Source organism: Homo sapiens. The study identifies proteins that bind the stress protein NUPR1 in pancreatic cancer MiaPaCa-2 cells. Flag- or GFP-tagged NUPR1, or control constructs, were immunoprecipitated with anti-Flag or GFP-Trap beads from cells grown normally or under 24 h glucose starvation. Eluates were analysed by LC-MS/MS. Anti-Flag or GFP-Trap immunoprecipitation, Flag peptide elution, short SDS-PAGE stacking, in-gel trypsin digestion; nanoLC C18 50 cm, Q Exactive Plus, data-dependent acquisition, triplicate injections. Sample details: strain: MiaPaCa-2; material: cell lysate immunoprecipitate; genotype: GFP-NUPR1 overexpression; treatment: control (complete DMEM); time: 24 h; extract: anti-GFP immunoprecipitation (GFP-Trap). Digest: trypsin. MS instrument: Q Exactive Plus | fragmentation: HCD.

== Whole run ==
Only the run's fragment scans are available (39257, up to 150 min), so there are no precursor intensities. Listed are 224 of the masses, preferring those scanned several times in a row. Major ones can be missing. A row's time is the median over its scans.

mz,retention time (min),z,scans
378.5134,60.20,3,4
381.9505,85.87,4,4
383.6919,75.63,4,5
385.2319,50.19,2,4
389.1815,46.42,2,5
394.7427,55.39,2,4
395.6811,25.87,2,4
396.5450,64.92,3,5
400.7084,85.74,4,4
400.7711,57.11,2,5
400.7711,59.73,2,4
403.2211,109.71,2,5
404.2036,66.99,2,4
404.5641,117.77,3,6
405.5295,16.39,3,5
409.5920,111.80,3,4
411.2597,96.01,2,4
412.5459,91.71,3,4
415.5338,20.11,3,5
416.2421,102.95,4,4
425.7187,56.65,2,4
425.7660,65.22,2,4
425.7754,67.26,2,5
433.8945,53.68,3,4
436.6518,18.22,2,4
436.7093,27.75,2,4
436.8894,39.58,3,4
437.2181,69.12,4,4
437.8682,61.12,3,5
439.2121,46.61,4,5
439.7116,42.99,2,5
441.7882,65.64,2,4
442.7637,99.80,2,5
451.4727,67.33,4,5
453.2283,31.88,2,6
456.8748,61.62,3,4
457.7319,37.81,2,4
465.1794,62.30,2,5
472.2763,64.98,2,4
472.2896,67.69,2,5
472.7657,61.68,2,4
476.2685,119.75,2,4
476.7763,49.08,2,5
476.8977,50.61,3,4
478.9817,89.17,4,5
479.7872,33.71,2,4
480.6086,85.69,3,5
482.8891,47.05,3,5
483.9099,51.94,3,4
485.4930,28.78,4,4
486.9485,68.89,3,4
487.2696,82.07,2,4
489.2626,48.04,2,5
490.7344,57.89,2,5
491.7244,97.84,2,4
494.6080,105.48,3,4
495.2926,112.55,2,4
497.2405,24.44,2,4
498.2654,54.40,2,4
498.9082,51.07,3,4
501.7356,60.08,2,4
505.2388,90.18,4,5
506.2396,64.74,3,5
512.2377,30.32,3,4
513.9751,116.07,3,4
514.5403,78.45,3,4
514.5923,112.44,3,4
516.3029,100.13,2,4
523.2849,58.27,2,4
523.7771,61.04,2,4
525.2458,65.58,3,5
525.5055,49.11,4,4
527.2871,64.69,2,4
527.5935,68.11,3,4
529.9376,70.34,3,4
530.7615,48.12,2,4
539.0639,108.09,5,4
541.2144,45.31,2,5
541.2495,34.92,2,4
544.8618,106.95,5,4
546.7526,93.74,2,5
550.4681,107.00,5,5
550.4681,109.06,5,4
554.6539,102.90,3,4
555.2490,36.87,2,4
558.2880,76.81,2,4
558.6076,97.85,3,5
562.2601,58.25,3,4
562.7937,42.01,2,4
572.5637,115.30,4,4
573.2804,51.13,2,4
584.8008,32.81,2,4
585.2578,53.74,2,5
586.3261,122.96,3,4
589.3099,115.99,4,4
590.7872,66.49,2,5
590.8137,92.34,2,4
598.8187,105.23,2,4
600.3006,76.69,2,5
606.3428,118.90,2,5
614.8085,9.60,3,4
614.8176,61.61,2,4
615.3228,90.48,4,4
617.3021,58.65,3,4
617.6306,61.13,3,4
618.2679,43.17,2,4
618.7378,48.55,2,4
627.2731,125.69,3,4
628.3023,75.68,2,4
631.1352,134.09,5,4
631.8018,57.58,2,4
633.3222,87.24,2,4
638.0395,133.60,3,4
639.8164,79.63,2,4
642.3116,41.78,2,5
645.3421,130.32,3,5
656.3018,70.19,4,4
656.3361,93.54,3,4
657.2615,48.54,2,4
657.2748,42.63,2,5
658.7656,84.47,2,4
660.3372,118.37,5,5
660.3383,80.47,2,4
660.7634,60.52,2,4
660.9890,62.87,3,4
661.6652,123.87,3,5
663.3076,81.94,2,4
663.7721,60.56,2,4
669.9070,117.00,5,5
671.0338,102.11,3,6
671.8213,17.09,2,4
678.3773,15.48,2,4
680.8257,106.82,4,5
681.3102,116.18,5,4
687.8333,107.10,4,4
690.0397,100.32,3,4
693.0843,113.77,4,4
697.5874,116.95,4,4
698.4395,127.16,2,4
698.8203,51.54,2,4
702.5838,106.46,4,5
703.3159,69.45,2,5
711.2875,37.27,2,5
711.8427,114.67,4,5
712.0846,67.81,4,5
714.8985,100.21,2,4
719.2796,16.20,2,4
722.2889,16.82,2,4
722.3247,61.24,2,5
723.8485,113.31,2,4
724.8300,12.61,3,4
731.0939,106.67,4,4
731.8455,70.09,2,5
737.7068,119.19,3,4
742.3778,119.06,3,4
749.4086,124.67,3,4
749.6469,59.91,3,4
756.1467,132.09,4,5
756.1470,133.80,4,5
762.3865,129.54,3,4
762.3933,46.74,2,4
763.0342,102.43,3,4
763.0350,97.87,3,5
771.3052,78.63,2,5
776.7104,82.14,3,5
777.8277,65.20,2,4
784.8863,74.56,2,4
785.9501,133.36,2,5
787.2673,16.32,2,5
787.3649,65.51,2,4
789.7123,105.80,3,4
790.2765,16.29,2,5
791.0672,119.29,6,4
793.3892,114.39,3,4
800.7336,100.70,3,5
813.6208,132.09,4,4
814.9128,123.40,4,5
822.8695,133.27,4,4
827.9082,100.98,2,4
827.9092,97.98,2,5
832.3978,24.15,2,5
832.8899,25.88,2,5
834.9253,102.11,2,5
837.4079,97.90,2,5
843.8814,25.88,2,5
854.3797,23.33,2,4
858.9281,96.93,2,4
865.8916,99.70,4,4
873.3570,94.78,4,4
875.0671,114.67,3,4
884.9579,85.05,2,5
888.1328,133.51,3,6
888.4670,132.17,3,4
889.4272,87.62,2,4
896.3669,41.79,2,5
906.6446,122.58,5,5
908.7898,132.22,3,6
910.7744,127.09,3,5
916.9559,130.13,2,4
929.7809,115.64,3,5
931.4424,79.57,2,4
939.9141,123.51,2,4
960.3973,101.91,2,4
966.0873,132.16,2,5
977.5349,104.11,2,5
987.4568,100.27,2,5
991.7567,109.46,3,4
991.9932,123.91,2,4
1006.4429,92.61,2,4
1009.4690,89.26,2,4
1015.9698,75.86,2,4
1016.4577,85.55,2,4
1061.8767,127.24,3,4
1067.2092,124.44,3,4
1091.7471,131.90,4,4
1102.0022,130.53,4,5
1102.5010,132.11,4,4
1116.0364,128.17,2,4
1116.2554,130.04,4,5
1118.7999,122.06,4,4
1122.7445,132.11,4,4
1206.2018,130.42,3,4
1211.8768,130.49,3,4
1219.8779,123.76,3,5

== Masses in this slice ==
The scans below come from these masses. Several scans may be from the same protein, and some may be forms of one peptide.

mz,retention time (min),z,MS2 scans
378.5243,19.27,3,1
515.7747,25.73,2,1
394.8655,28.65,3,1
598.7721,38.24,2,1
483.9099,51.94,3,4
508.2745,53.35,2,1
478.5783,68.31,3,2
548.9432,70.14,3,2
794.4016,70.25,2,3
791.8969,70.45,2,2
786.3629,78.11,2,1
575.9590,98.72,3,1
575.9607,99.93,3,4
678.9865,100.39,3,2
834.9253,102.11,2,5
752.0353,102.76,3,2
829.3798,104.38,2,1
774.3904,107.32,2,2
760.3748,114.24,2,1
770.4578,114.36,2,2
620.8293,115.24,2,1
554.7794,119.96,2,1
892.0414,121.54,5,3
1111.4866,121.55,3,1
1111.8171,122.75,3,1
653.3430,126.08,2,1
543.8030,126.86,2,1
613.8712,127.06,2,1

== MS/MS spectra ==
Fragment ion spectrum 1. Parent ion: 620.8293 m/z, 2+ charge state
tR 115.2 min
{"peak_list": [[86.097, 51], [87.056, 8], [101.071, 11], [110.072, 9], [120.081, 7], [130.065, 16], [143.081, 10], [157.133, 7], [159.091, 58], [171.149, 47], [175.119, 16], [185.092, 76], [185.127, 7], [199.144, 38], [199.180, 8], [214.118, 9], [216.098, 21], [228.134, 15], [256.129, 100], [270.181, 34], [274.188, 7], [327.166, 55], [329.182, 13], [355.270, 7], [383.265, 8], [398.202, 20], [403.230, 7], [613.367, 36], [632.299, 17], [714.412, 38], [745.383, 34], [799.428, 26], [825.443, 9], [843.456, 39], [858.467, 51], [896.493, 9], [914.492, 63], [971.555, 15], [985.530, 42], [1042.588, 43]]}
Top candidate: [+42.0106]-AAAAAETPEVLR (secure, 99%)
Source protein: Alpha-ketoglutarate-dependent dioxygenase alkB homolog 4 (ALKBH4, Q9NXW9)
Labelled peaks:
175.119,y(1) +R
613.367,y(5)
714.412,y(6) +T
843.456,y(7) +E
914.492,y(8) +A
985.530,y(9) +A
185.092,b(2) +[+42.0106]-AA
256.129,b(3) +A
327.166,b(4) +A
398.202,b(5) +A
825.443,y(7)-18
228.134,a(3)
143.081,internal-AA
214.118,internal-AAA
86.097,imm. L/I

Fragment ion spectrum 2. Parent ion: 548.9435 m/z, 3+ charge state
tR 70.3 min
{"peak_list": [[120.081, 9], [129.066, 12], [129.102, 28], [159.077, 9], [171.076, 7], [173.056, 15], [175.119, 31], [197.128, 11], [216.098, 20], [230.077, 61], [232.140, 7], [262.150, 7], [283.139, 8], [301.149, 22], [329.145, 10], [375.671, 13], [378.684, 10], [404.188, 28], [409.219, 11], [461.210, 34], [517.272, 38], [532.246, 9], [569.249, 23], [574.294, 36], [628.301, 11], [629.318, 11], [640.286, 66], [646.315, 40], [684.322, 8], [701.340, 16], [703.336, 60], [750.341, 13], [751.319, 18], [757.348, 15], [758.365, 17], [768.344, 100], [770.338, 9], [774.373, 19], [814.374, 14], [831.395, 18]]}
Top candidate: TNE[+57.0215]KVELQELNDR (outside chance, 35%); alternatively TNEK[+57.0215]VELQELNDR (outside chance, 25%); alternatively TNEKVE[+57.0215]LQELNDR (outside chance, 10%); alternatively something else (outside chance, 30%)
Source protein: Vimentin (VIM, P08670) (or a close relative), if the peptide is right
Labelled peaks (first sequence):
175.119,y(1) +R
404.188,y(3) +ND
517.272,y(4) +L
646.315,y(5) +E
774.373,y(6) +Q
216.098,b(2) +TN
629.318,b(5) +E[+57.0215]KV
758.365,b(6) +E
628.301,y(5)-18
757.348,y(6)-17
378.684,y(6)-18^2

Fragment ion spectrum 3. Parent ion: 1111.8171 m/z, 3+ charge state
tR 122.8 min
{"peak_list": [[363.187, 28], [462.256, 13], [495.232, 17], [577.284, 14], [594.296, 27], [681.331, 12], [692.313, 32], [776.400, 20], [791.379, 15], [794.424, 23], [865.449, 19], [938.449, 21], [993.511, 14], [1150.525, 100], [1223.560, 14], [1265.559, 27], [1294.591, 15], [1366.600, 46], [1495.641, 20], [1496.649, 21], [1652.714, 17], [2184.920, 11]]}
Top candidate: ASAGHAVSIAQDDAGADDWETDPDFVN[+0.9840]DVSEK (secure, 98%)
Source protein: Src substrate cortactin (CTTN, Q14247)
Labelled peaks:
363.187,y(3) +SEK
462.256,y(4) +V
577.284,y(5) +D
692.313,y(6) +N[+0.9840]
791.379,y(7) +V
938.449,y(8) +F
1150.525,y(10) +PD
1265.559,y(11) +D
1366.600,y(12) +T
1495.641,y(13) +E
495.232,b(6)
594.296,b(7) +V
681.331,b(8) +S
794.424,b(9) +I
865.449,b(10) +A
993.511,b(11) +Q
1223.560,b(13) +DD
1294.591,b(14) +A
1652.714,b(18)
776.400,b(9)-18
1496.649,y(13) isotope

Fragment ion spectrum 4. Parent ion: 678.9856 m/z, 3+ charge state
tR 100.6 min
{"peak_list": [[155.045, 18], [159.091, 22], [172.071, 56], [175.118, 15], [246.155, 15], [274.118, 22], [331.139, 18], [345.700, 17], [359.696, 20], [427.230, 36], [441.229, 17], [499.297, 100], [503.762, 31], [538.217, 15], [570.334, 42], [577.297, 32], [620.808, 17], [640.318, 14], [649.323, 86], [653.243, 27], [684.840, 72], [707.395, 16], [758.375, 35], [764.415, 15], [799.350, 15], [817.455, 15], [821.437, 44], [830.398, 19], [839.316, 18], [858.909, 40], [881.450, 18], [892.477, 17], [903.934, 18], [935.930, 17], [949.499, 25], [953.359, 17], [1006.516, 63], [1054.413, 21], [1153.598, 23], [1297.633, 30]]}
Top candidate: GNFGGSFAGSFGGAGGHAPGVAR (secure, 99%)
Source protein: Heterogeneous nuclear ribonucleoprotein M (HNRNPM, P52272)
Labelled peaks:
175.118,y(1) +R
246.155,y(2) +A
499.297,y(5) +PGV
570.334,y(6) +A
707.395,y(7) +H
764.415,y(8) +G
821.437,y(9) +G
892.477,y(10) +A
949.499,y(11) +G
1006.516,y(12) +G
503.762,y(12)^2
577.297,y(13)^2 +F
620.808,y(14)^2 +S
1297.633,y(15) +G
649.323,y(15)^2
684.840,y(16)^2 +A
758.375,y(17)^2 +F
830.398,y(19)^2 +GS
858.909,y(20)^2 +G
172.071,b(2) +GN
640.318,y(15)-18^2
155.045,b(2)-17

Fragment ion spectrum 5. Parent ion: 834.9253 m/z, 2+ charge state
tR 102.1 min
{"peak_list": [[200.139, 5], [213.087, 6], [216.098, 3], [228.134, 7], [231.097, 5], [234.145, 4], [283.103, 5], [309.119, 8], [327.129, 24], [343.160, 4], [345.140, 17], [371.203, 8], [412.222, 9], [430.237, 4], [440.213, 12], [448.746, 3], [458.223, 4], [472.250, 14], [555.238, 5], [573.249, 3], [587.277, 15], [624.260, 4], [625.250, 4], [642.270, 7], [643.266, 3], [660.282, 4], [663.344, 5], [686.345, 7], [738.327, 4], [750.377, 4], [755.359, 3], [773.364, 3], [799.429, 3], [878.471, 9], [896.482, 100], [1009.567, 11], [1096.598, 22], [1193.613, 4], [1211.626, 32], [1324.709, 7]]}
Top candidate: ETNLDSLPLVDTHSK (secure, 99%)
Source protein: Vimentin (VIM, P08670)
Labelled peaks:
234.145,y(2) +SK
371.203,y(3) +H
472.250,y(4) +T
587.277,y(5) +D
686.345,y(6) +V
799.429,y(7) +L
896.482,y(8) +P
448.746,y(8)^2
1009.567,y(9) +L
1096.598,y(10) +S
1211.626,y(11) +D
1324.709,y(12) +L
231.097,b(2) +ET
345.140,b(3) +N
458.223,b(4) +L
573.249,b(5) +D
660.282,b(6) +S
773.364,b(7) +L
878.471,y(8)-18
1193.613,y(11)-18
213.087,b(2)-18
327.129,b(3)-18
440.213,b(4)-18
555.238,b(5)-18
642.270,b(6)-18
755.359,b(7)-18
200.139,internal-NL-28
216.098,internal-TN
228.134,internal-NL
343.160,internal-NLD
663.344,internal-PLVDTH

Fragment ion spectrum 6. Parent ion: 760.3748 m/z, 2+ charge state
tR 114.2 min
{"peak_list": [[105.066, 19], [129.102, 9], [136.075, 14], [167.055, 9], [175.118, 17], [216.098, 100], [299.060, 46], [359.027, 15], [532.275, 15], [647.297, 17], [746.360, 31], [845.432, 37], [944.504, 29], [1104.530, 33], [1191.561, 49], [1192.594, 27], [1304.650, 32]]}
Top candidate: SQLSC[+57.0215]VVVDDIER (secure, 99%)
Source protein: Vesicle-fusing ATPase (NSF, P46459)
Labelled peaks:
175.118,y(1) +R
532.275,y(4) +DIE
647.297,y(5) +D
746.360,y(6) +V
845.432,y(7) +V
944.504,y(8) +V
1104.530,y(9) +C[+57.0215]
1191.561,y(10) +S
1304.650,y(11) +L
216.098,b(2) +SQ

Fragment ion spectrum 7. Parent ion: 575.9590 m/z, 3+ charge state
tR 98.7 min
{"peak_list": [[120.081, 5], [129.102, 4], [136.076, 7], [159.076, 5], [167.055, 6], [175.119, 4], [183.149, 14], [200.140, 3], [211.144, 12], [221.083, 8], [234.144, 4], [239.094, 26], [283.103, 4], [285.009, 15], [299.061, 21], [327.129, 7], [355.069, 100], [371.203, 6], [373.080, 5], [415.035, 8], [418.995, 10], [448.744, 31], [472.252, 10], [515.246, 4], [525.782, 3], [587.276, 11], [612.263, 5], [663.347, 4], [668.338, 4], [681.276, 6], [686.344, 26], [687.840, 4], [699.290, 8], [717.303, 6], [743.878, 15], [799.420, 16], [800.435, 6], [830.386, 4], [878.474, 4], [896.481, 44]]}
Top candidate: ETNLD[+57.0215]SLPLVDTHSK (uncertain, 45%); alternatively [+57.0215]-ETNLDSLPLVDTHSK (outside chance, 15%); alternatively E[+57.0215]TNLDSLPLVDTHSK (outside chance, 5%); alternatively something else (outside chance, 35%)
Source protein: Vimentin (VIM, P08670), if the peptide is right
Labelled peaks (first sequence):
234.144,y(2) +SK
371.203,y(3) +H
472.252,y(4) +T
587.276,y(5) +D
686.344,y(6) +V
896.481,y(8) +PL
448.744,y(8)^2
717.303,b(6)
830.386,b(7) +L
129.102,y(1)-18
668.338,y(6)-18
878.474,y(8)-18
327.129,b(3)-18
612.263,b(5)-18
699.290,b(6)-18
663.347,internal-PLVDTH

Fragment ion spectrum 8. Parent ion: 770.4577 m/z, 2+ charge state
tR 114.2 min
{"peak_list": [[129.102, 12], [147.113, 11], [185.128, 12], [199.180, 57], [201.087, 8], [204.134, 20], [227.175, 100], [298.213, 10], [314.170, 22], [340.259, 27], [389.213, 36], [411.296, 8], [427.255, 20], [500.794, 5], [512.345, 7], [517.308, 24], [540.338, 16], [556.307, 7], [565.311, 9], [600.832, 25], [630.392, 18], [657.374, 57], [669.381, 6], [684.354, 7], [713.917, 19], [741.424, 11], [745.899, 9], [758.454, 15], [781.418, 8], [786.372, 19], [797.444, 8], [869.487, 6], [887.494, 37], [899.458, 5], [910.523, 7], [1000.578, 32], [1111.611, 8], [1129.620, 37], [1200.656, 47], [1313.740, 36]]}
Top candidate: ILLAELEQLKGQGK (secure, 99%)
Source protein: Vimentin (VIM, P08670)
Labelled peaks:
147.113,y(1) +K
204.134,y(2) +G
389.213,y(4) +GQ
517.308,y(5) +K
630.392,y(6) +L
758.454,y(7) +Q
887.494,y(8) +E
1000.578,y(9) +L
500.794,y(9)^2
1129.620,y(10) +E
565.311,y(10)^2
1200.656,y(11) +A
600.832,y(11)^2
1313.740,y(12) +L
657.374,y(12)^2
713.917,y(13)^2 +L
227.175,b(2) +IL
340.259,b(3) +L
411.296,b(4) +A
540.338,b(5) +E
910.523,b(8) +LEQ
129.102,y(1)-18
741.424,y(7)-17
869.487,y(8)-18
1111.611,y(10)-18
556.307,y(10)-18^2
199.180,a(2)
512.345,a(5)
185.128,internal-LA
201.087,internal-AE
298.213,internal-LLA
314.170,internal-LAE
427.255,internal-LLAE

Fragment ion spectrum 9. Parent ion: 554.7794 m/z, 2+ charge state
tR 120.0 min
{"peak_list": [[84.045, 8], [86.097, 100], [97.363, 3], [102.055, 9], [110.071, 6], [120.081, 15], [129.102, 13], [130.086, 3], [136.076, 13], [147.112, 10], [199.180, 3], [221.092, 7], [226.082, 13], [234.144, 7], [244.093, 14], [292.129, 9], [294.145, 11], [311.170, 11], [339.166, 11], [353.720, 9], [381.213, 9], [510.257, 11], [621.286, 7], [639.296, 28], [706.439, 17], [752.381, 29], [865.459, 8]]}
Top candidate: ENILEEFSK (secure, 99%)
Source protein: Heterogeneous nuclear ribonucleoprotein R (HNRNPR, O43390)
Labelled peaks:
147.112,y(1) +K
234.144,y(2) +S
381.213,y(3) +F
510.257,y(4) +E
639.296,y(5) +E
752.381,y(6) +L
865.459,y(7) +I
244.093,b(2) +EN
129.102,y(1)-18
130.086,y(1)-17
621.286,y(5)-18
226.082,b(2)-18
339.166,b(3)-18
102.055,a(1)
84.045,imm. E-18
86.097,imm. L/I
120.081,imm. F

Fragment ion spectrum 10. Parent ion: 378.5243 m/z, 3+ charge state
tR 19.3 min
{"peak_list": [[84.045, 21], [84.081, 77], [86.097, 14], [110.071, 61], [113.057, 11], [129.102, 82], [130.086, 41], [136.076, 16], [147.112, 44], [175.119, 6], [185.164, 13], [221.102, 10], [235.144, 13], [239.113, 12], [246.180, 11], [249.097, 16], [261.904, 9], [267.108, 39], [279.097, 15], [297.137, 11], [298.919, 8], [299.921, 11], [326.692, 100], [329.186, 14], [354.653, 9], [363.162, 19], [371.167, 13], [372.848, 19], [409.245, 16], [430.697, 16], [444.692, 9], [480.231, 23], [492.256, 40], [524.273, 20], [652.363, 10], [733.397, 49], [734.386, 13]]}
Top candidate: HESQKDYVK (secure, 99%)
Source protein: Src substrate cortactin (CTTN, Q14247)
Labelled peaks:
147.112,y(1) +K
246.180,y(2) +V
409.245,y(3) +Y
524.273,y(4) +D
652.363,y(5) +K
267.108,b(2) +HE
363.162,b(6)^2
444.692,b(7)^2 +Y
129.102,y(1)-18
130.086,y(1)-17
249.097,b(2)-18
297.137,b(5)-17^2
354.653,b(6)-17^2
239.113,a(2)
372.848,precursor-17^3
279.097,internal-DY
84.045,imm. E-18
84.081,imm. K-17
110.071,imm. H
136.076,imm. Y

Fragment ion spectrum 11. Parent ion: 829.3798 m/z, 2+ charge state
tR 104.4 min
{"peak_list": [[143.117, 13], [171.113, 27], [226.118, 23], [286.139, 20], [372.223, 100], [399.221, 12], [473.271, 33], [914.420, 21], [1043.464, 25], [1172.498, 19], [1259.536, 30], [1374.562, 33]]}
Top candidate: LGLDSEEDYYTPQK (secure, 99%)
Source protein: Serine/threonine-protein kinase Nek9 (NEK9, Q8TD19)
Labelled peaks:
372.223,y(3) +PQK
473.271,y(4) +T
914.420,y(7) +DYY
1043.464,y(8) +E
1172.498,y(9) +E
1259.536,y(10) +S
1374.562,y(11) +D
171.113,b(2) +LG
399.221,b(4) +LD
143.117,a(2)
226.118,internal-PQ
286.139,internal-GLD

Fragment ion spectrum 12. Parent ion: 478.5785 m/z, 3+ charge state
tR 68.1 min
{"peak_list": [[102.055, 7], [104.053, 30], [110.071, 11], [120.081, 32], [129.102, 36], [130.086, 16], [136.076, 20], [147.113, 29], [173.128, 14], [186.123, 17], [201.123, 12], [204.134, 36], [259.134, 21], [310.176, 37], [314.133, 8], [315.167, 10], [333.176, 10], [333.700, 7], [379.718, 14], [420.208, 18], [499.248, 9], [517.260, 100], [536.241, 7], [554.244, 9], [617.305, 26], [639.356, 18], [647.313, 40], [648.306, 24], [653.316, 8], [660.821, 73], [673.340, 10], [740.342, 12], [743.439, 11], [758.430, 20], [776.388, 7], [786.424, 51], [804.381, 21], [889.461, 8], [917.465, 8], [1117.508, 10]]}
Top candidate: ISNRPAFMPSEGK (uncertain, 50%); alternatively LSNRPAFMPSEGK (uncertain, 50%)
Source protein: Alpha-actinin-4 (ACTN4, O43707) (or a close relative)
Labelled peaks (first sequence):
147.113,y(1) +K
204.134,y(2) +G
333.176,y(3) +E
420.208,y(4) +S
517.260,y(5) +P
259.134,y(5)^2
648.306,y(6) +M
617.305,y(11)^2
660.821,y(12)^2 +S
201.123,b(2) +IS
315.167,b(3) +N
639.356,b(6) +RPA
786.424,b(7) +F
917.465,b(8) +M
129.102,y(1)-18
130.086,y(1)-17
186.123,y(2)-18
499.248,y(5)-18
173.128,a(2)
758.430,a(7)
314.133,internal-PSE
102.055,imm. E
104.053,imm. M
120.081,imm. F

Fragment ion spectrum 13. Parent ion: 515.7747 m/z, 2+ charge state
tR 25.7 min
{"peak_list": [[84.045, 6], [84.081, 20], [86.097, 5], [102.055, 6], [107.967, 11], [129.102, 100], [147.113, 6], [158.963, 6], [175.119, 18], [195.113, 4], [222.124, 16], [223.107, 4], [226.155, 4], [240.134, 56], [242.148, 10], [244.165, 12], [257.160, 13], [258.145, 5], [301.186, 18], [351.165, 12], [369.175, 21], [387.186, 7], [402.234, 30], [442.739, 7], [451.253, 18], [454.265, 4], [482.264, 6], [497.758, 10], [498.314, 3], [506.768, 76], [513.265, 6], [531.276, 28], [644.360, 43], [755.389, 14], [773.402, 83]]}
Top candidate: EKELETGPK (secure, 99%)
Source protein: Src substrate cortactin (CTTN, Q14247)
Labelled peaks:
147.113,y(1) +K
244.165,y(2) +P
301.186,y(3) +G
402.234,y(4) +T
531.276,y(5) +E
644.360,y(6) +L
773.402,y(7) +E
451.253,y(8)^2 +K
258.145,b(2) +EK
387.186,b(3) +E
129.102,y(1)-18
226.155,y(2)-18
513.265,y(5)-18
755.389,y(7)-18
442.739,y(8)-17^2
240.134,b(2)-18
369.175,b(3)-18
482.264,b(4)-18
102.055,a(1)
506.768,precursor-18^2
84.045,imm. E-18
84.081,imm. K-17
86.097,imm. L/I

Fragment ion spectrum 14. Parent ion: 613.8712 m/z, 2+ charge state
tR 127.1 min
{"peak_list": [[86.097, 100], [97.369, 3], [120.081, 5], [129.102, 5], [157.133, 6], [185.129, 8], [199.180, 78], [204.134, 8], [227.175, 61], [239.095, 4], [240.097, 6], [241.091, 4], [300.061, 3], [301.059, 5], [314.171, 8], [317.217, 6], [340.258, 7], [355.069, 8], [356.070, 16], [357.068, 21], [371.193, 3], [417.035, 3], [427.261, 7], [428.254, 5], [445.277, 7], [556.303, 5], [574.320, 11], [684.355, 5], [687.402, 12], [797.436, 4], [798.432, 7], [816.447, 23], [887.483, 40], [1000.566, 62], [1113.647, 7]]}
Top candidate: unidentified

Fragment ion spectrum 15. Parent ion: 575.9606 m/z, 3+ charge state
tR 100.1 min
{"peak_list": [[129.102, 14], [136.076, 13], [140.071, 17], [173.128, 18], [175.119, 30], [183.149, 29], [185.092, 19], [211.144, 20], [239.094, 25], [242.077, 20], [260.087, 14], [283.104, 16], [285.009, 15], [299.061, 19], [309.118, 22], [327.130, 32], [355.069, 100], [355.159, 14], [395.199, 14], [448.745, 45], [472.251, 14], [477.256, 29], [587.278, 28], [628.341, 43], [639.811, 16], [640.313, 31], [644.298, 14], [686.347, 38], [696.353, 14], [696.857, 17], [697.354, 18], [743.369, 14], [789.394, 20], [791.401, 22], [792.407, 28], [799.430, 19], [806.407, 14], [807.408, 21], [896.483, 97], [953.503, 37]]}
Top candidate: ETNLD[+57.0215]SLPLVDTHSK (outside chance, 35%); alternatively something else (favoured, 65%)
Source protein: Vimentin (VIM, P08670), if the peptide is right
Labelled peaks:
472.251,y(4)
587.278,y(5) +D
686.347,y(6) +V
799.430,y(7) +L
896.483,y(8) +P
448.745,y(8)^2
129.102,y(1)-18
327.130,b(3)-18

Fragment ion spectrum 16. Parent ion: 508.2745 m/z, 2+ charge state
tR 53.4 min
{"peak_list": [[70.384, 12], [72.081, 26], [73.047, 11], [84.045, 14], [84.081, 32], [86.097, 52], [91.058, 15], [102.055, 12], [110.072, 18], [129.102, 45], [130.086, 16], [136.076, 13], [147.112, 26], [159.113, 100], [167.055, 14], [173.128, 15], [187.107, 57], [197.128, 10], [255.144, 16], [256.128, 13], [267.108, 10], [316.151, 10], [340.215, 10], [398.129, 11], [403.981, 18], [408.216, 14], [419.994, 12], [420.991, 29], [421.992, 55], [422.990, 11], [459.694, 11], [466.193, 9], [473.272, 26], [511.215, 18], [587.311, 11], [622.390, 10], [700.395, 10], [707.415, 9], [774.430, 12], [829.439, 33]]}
Top candidate: SVELNPTQK (secure, 99%)
Source protein: E3 SUMO-protein ligase RanBP2 (RANBP2, P49792) (or a close relative)
Labelled peaks:
147.112,y(1) +K
473.272,y(4) +PTQ
587.311,y(5) +N
700.395,y(6) +L
829.439,y(7) +E
187.107,b(2) +SV
316.151,b(3) +E
129.102,y(1)-18
130.086,y(1)-17
159.113,a(2)
72.081,imm. V
84.045,imm. E-18
84.081,imm. K-17
86.097,imm. L/I
102.055,imm. E

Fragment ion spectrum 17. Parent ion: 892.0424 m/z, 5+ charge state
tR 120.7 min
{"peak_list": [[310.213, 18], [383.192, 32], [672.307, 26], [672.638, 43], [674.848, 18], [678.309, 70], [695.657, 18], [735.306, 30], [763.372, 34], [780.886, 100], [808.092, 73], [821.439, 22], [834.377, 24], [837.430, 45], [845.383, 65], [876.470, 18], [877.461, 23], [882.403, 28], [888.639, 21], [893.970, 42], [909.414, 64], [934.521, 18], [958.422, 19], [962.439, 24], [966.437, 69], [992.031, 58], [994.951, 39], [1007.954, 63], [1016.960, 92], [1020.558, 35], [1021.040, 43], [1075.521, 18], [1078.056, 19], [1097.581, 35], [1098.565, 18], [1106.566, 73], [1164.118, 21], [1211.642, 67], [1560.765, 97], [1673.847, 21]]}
Top candidate: SRGIGTVTFEQSIEAVQAISM[+15.9949]FN[+0.9840]GQLLFDRPMHVKMDER via the M+1 peak (uncertain, 50%); alternatively something else (uncertain, 50%)
Source protein: Heterogeneous nuclear ribonucleoprotein M (HNRNPM, P52272), if the peptide is right
Labelled peaks:
1560.765,y(12)
780.886,y(12)^2
1673.847,y(13) +L
837.430,y(13)^2
893.970,y(14)^2 +L

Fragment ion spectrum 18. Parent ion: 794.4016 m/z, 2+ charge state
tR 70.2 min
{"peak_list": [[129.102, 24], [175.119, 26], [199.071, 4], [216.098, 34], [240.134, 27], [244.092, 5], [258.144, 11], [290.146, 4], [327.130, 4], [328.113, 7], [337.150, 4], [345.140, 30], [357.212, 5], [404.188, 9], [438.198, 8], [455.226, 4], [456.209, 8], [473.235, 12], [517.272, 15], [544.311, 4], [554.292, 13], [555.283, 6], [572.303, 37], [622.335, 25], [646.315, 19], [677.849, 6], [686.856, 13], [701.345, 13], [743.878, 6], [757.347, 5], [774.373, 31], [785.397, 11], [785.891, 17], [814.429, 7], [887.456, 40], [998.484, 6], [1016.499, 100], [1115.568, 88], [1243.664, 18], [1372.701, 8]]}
Top candidate: TNEKVELQELNDR (secure, 99%)
Source protein: Vimentin (VIM, P08670) (or a close relative)
Labelled peaks:
175.119,y(1) +R
290.146,y(2) +D
404.188,y(3) +N
517.272,y(4) +L
646.315,y(5) +E
774.373,y(6) +Q
887.456,y(7) +L
1016.499,y(8) +E
1115.568,y(9) +V
1243.664,y(10) +K
622.335,y(10)^2
1372.701,y(11) +E
686.856,y(11)^2
743.878,y(12)^2 +N
216.098,b(2) +TN
345.140,b(3) +E
473.235,b(4) +K
572.303,b(5) +V
701.345,b(6) +E
814.429,b(7) +L
757.347,y(6)-17
998.484,y(8)-18
677.849,y(11)-18^2
199.071,b(2)-17
327.130,b(3)-18
328.113,b(3)-17
455.226,b(4)-18
456.209,b(4)-17
554.292,b(5)-18
544.311,a(5)
785.397,precursor-18^2
785.891,precursor-17^2
240.134,internal-EK-18
244.092,internal-NE
258.144,internal-EK
357.212,internal-EKV

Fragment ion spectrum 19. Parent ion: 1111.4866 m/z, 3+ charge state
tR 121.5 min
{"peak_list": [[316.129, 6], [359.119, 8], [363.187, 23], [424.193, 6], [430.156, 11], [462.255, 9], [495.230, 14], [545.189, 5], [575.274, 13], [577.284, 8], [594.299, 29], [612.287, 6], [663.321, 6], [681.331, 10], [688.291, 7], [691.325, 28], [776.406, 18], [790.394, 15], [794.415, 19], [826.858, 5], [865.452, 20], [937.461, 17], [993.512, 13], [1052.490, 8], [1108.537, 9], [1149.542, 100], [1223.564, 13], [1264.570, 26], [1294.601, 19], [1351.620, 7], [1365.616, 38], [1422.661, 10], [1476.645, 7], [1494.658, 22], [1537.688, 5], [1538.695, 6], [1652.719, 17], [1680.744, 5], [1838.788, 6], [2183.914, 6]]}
Against scan 3, this peptide measures about 0.99 Da lighter. The peaks in common include that scan's b(10), b(11), b(13), b(14), b(18), y(3), y(4) and y(5). Shifted by that mass: scan 3's y(6) to 691.325, y(7) to 790.394, y(8) to 937.461, y(10) to 1149.542, y(11) to 1264.570.
Top candidate: ASAGHAVSIAQDDAGADDWETDPDFVNDVSEK (secure, 99%)
Source protein: Src substrate cortactin (CTTN, Q14247)
Labelled peaks:
363.187,y(3) +SEK
462.255,y(4) +V
577.284,y(5) +D
691.325,y(6) +N
790.394,y(7) +V
937.461,y(8) +F
1052.490,y(9) +D
1149.542,y(10) +P
575.274,y(10)^2
1264.570,y(11) +D
1365.616,y(12) +T
1494.658,y(13) +E
1680.744,y(14) +W
424.193,b(5)
495.230,b(6) +A
594.299,b(7) +V
681.331,b(8) +S
794.415,b(9) +I
865.452,b(10) +A
993.512,b(11) +Q
1108.537,b(12) +D
1223.564,b(13) +D
612.287,b(13)^2
1294.601,b(14) +A
1351.620,b(15) +G
1422.661,b(16) +A
1537.688,b(17) +D
1652.719,b(18) +D
826.858,b(18)^2
1838.788,b(19) +W
2183.914,b(22) +ETD
1476.645,y(13)-18
663.321,b(8)-18
776.406,b(9)-18
316.129,internal-WE
359.119,internal-QDD
430.156,internal-AQDD
688.291,internal-PDFVND
1538.695,b(17) isotope

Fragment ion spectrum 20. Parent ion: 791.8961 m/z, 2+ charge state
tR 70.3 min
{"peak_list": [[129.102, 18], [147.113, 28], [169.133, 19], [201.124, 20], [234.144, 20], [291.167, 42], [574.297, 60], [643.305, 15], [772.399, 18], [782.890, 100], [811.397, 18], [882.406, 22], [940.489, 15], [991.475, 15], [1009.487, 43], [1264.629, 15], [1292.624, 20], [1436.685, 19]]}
Top candidate: EVEERPAPTPWGSK (probable, 90%)
Source protein: Actin-related protein 2/3 complex subunit 1B (ARPC1B, O15143)
Labelled peaks:
147.113,y(1) +K
234.144,y(2) +S
291.167,y(3) +G
574.297,y(5) +PW
772.399,y(7) +PT
940.489,y(9) +PA
643.305,b(5)
811.397,b(7) +PA
1009.487,b(9) +PT
1292.624,b(11) +PW
1436.685,b(13) +GS
129.102,y(1)-18
991.475,b(9)-18
201.124,a(2)
1264.629,a(11)
782.890,precursor-18^2

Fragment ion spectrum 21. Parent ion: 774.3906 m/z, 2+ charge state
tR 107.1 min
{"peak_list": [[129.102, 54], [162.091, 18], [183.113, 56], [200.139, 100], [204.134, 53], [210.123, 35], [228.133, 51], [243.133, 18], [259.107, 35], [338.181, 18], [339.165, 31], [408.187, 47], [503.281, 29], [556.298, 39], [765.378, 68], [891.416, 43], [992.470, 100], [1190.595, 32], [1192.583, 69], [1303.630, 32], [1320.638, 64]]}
Top candidate: QVQSLTC[+57.0215]EVD[+57.0215]ALK (outside chance, 30%); alternatively QVQSLTC[+57.0215]EVDALK[+57.0215] (outside chance, 5%); alternatively something else (favoured, 65%)
Source protein: Vimentin (VIM, P08670), if the peptide is right
Labelled peaks (first sequence):
503.281,y(4)
891.416,y(7) +C[+57.0215]EV
992.470,y(8) +T
1192.583,y(10) +SL
1320.638,y(11) +Q
228.133,b(2) +QV
556.298,b(5) +QSL
129.102,y(1)-18
1303.630,y(11)-17
210.123,b(2)-18
338.181,b(3)-18
339.165,b(3)-17
200.139,a(2)
765.378,precursor-18^2

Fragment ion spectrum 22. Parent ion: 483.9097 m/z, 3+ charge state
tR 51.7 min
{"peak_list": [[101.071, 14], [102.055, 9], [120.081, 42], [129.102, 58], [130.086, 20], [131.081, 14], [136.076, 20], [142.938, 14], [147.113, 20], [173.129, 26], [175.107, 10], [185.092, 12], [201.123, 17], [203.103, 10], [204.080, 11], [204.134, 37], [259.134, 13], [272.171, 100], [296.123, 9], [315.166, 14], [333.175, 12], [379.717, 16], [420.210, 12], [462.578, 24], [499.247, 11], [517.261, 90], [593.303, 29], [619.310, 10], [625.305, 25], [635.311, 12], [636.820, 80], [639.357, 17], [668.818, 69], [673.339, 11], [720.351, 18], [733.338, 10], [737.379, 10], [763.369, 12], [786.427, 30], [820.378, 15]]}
Top candidate: ISNRPAFM[+15.9949]PSEGK (uncertain, 50%); alternatively LSNRPAFM[+15.9949]PSEGK (uncertain, 50%)
Source protein: Alpha-actinin-4 (ACTN4, O43707) (or a close relative)
Labelled peaks (first sequence):
147.113,y(1) +K
204.134,y(2) +G
333.175,y(3) +E
420.210,y(4) +S
517.261,y(5) +P
259.134,y(5)^2
625.305,y(11)^2
668.818,y(12)^2 +S
201.123,b(2) +IS
315.166,b(3) +N
639.357,b(6) +RPA
786.427,b(7) +F
129.102,y(1)-18
130.086,y(1)-17
499.247,y(5)-18
593.303,y(11)-64^2
636.820,y(12)-64^2
173.129,a(2)
462.578,precursor-64^3
185.092,internal-PS
102.055,imm. E
120.081,imm. F

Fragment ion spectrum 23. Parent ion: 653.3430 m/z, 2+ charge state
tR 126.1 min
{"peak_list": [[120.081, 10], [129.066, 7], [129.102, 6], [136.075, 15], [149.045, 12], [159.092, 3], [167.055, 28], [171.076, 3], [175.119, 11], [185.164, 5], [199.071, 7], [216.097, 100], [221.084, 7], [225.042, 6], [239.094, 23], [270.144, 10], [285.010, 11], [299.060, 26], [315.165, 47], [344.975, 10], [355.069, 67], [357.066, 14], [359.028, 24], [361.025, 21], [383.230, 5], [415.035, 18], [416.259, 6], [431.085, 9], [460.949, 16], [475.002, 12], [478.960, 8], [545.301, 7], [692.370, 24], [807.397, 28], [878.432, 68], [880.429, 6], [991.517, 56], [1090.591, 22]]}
Top candidate: TNVLADFEQLR (secure, 99%)
Source protein: Tripartite motif-containing protein 5 (TRIM5, Q9C035)
Labelled peaks:
175.119,y(1) +R
416.259,y(3) +QL
545.301,y(4) +E
692.370,y(5) +F
807.397,y(6) +D
878.432,y(7) +A
991.517,y(8) +L
1090.591,y(9) +V
216.097,b(2) +TN
315.165,b(3) +V
199.071,b(2)-17
120.081,imm. F

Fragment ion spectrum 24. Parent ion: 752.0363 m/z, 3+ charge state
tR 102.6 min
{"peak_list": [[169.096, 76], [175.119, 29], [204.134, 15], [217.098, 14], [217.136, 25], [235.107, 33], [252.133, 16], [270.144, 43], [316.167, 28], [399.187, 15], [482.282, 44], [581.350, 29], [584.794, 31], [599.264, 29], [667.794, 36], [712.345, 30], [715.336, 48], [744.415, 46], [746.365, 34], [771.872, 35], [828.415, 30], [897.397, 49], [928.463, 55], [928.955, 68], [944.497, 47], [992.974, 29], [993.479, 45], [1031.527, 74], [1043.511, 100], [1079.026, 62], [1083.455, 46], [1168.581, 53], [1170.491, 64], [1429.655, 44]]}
Top candidate: PATEAELLTC[+57.0215]HSAEYVGHLR (secure, 99%)
Source protein: Protein deacetylase HDAC6 (HDAC6, Q9UBN7)
Labelled peaks:
175.119,y(1) +R
482.282,y(4) +GHL
581.350,y(5) +V
744.415,y(6) +Y
944.497,y(8) +AE
1031.527,y(9) +S
1168.581,y(10) +H
584.794,y(10)^2
1429.655,y(12) +TC[+57.0215]
715.336,y(12)^2
771.872,y(13)^2 +L
828.415,y(14)^2 +L
928.463,y(16)^2 +AE
992.974,y(17)^2 +E
1043.511,y(18)^2 +T
1079.026,y(19)^2 +A
169.096,b(2) +PA
270.144,b(3) +T
399.187,b(4) +E
599.264,b(6) +AE
712.345,b(7) +L
252.133,b(3)-18
746.365,precursor-17^3
993.479,y(17)^2 isotope

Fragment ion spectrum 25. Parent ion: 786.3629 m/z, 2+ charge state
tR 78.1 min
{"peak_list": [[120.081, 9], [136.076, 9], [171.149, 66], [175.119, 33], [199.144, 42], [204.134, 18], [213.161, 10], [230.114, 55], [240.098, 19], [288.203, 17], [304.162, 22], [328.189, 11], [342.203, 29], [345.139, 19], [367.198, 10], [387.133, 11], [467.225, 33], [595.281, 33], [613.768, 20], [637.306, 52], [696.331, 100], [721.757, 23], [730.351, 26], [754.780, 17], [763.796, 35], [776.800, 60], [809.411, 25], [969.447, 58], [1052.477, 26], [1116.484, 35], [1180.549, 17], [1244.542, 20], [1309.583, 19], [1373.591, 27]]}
Top candidate: VVEQM[+15.9949]C[+57.0215]ITQYER (secure, 99%)
Source protein: Major prion protein (PRNP, P04156)
Labelled peaks:
175.119,y(1) +R
304.162,y(2) +E
467.225,y(3) +Y
595.281,y(4) +Q
696.331,y(5) +T
809.411,y(6) +I
969.447,y(7) +C[+57.0215]
1116.484,y(8) +M[+15.9949]
1244.542,y(9) +Q
1373.591,y(10) +E
199.144,b(2) +VV
328.189,b(3) +E
1052.477,y(8)-64
1180.549,y(9)-64
613.768,y(9)-18^2
1309.583,y(10)-64
171.149,a(2)
230.114,internal-TQ
136.076,imm. Y

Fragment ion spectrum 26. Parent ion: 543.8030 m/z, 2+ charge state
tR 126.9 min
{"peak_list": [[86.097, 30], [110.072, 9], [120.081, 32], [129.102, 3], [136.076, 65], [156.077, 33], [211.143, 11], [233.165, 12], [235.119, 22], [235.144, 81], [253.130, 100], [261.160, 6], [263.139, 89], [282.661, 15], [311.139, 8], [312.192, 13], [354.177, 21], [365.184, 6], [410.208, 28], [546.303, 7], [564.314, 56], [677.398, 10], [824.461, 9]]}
Top candidate: VYFLPITPH (secure, 99%)
Source protein: Multifunctional protein CAD (CAD, P27708)
Labelled peaks:
156.077,y(1) +H
253.130,y(2) +P
354.177,y(3) +T
564.314,y(5) +PI
282.661,y(5)^2
677.398,y(6) +L
824.461,y(7) +F
263.139,b(2) +VY
410.208,b(3) +F
235.119,y(2)-18
546.303,y(5)-18
235.144,a(2)
211.143,internal-LP
233.165,internal-FL-28
261.160,internal-FL
311.139,internal-YF
312.192,internal-PIT
86.097,imm. L/I
110.072,imm. H
120.081,imm. F
136.076,imm. Y

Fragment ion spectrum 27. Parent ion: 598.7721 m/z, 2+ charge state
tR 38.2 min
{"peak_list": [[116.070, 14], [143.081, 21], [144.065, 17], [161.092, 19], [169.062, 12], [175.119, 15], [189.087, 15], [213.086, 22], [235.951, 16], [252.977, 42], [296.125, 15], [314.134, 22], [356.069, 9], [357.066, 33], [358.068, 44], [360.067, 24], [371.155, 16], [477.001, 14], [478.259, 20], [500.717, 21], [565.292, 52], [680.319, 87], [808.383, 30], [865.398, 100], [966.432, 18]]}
Top candidate: [+42.0106]-TSTGQDSTTTR (secure, 99%)
Source protein: Protein deacetylase HDAC6 (HDAC6, Q9UBN7)
Labelled peaks:
175.119,y(1) +R
478.259,y(4) +TTT
565.292,y(5) +S
680.319,y(6) +D
808.383,y(7) +Q
865.398,y(8) +G
966.432,y(9) +T
144.065,b(1) +[+42.0106]-T
213.086,b(2)-18
314.134,b(3)-18
371.155,b(4)-18
116.070,a(1)
161.092,internal-ST-28
189.087,internal-ST

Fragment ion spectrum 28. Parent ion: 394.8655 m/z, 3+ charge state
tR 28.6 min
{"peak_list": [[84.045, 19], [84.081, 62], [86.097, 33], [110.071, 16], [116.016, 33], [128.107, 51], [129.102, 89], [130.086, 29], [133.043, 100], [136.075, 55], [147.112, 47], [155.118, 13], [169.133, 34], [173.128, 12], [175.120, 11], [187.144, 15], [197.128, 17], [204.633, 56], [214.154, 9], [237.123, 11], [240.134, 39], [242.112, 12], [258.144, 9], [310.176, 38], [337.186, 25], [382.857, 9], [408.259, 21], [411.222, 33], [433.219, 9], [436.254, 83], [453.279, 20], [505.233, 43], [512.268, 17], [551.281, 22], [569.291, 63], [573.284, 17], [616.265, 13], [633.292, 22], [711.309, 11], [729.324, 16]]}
Top candidate: EKPVC[+57.0215]GTTYK (secure, 99%)
Source protein: Caprin-1 (CAPRIN1, Q14444)
Labelled peaks:
147.112,y(1) +K
310.176,y(2) +Y
411.222,y(3) +T
512.268,y(4) +T
569.291,y(5) +G
729.324,y(6) +C[+57.0215]
258.144,b(2) +EK
129.102,y(1)-18
130.086,y(1)-17
551.281,y(5)-18
711.309,y(6)-18
240.134,b(2)-18
337.186,b(3)-18
436.254,b(4)-18
84.045,imm. E-18
84.081,imm. K-17
133.043,imm. C(cam)
136.075,imm. Y

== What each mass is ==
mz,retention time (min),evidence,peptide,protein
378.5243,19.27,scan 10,HESQKDYVK,CTTN
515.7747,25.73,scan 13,EKELETGPK,CTTN
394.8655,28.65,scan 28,EKPVC[+57.0215]GTTYK,CAPRIN1
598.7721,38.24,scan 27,[+42.0106]-TSTGQDSTTTR,HDAC6
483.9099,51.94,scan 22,ISNRPAFM[+15.9949]PSEGK (I or L uncertain),ACTN4 (or a close relative)
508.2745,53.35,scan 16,SVELNPTQK,RANBP2 (or a close relative)
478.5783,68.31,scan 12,ISNRPAFMPSEGK (I or L uncertain),ACTN4 (or a close relative)
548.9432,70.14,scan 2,TNE[+57.0215]KVELQELNDR (only a guess),"VIM (or a close relative), if the peptide is right"
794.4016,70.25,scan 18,TNEKVELQELNDR,VIM (or a close relative)
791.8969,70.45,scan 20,EVEERPAPTPWGSK,ARPC1B
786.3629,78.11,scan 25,VVEQM[+15.9949]C[+57.0215]ITQYER,PRNP
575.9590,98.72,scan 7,ETNLD[+57.0215]SLPLVDTHSK (only a guess),"VIM, if the peptide is right"
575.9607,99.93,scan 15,ETNLD[+57.0215]SLPLVDTHSK (only a guess),"VIM, if the peptide is right"
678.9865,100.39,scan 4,GNFGGSFAGSFGGAGGHAPGVAR,HNRNPM
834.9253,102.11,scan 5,ETNLDSLPLVDTHSK,VIM
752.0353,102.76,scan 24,PATEAELLTC[+57.0215]HSAEYVGHLR,HDAC6
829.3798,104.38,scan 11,LGLDSEEDYYTPQK,NEK9
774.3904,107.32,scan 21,QVQSLTC[+57.0215]EVD[+57.0215]ALK (only a guess),"VIM, if the peptide is right"
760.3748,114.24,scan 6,SQLSC[+57.0215]VVVDDIER,NSF
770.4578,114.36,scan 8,ILLAELEQLKGQGK,VIM
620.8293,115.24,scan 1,[+42.0106]-AAAAAETPEVLR,ALKBH4
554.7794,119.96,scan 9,ENILEEFSK,HNRNPR
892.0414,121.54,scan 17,SRGIGTVTFEQSIEAVQAISM[+15.9949]FN[+0.9840]GQLLFDRPMHVKMDER via the M+1 peak (uncertain),"HNRNPM, if the peptide is right"
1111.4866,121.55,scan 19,ASAGHAVSIAQDDAGADDWETDPDFVNDVSEK,CTTN
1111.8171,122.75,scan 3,ASAGHAVSIAQDDAGADDWETDPDFVN[+0.9840]DVSEK,CTTN
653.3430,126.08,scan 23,TNVLADFEQLR,TRIM5
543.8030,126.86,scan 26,VYFLPITPH,CAD
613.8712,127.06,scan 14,unlabelled,-

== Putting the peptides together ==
- Scans 3, 10, 13 and 19: 3 peptides of Src substrate cortactin (CTTN, Q14247). These scans cover residues 4-35, 71-79 and 222-230 of its 550 residues.
- Scans 5, 8 and 18: 3 peptides of Vimentin (VIM, P08670). These scans cover residues 101-113, 130-143 and 425-439 of its 466 residues. 1 of the peptides could also come from a close relative. Scans 2, 7, 15 and 21 may belong here too.
- Scans 24 and 27: 2 peptides of Protein deacetylase HDAC6 (HDAC6, Q9UBN7). These scans cover residues 2-12 and 530-549 of its 1215 residues.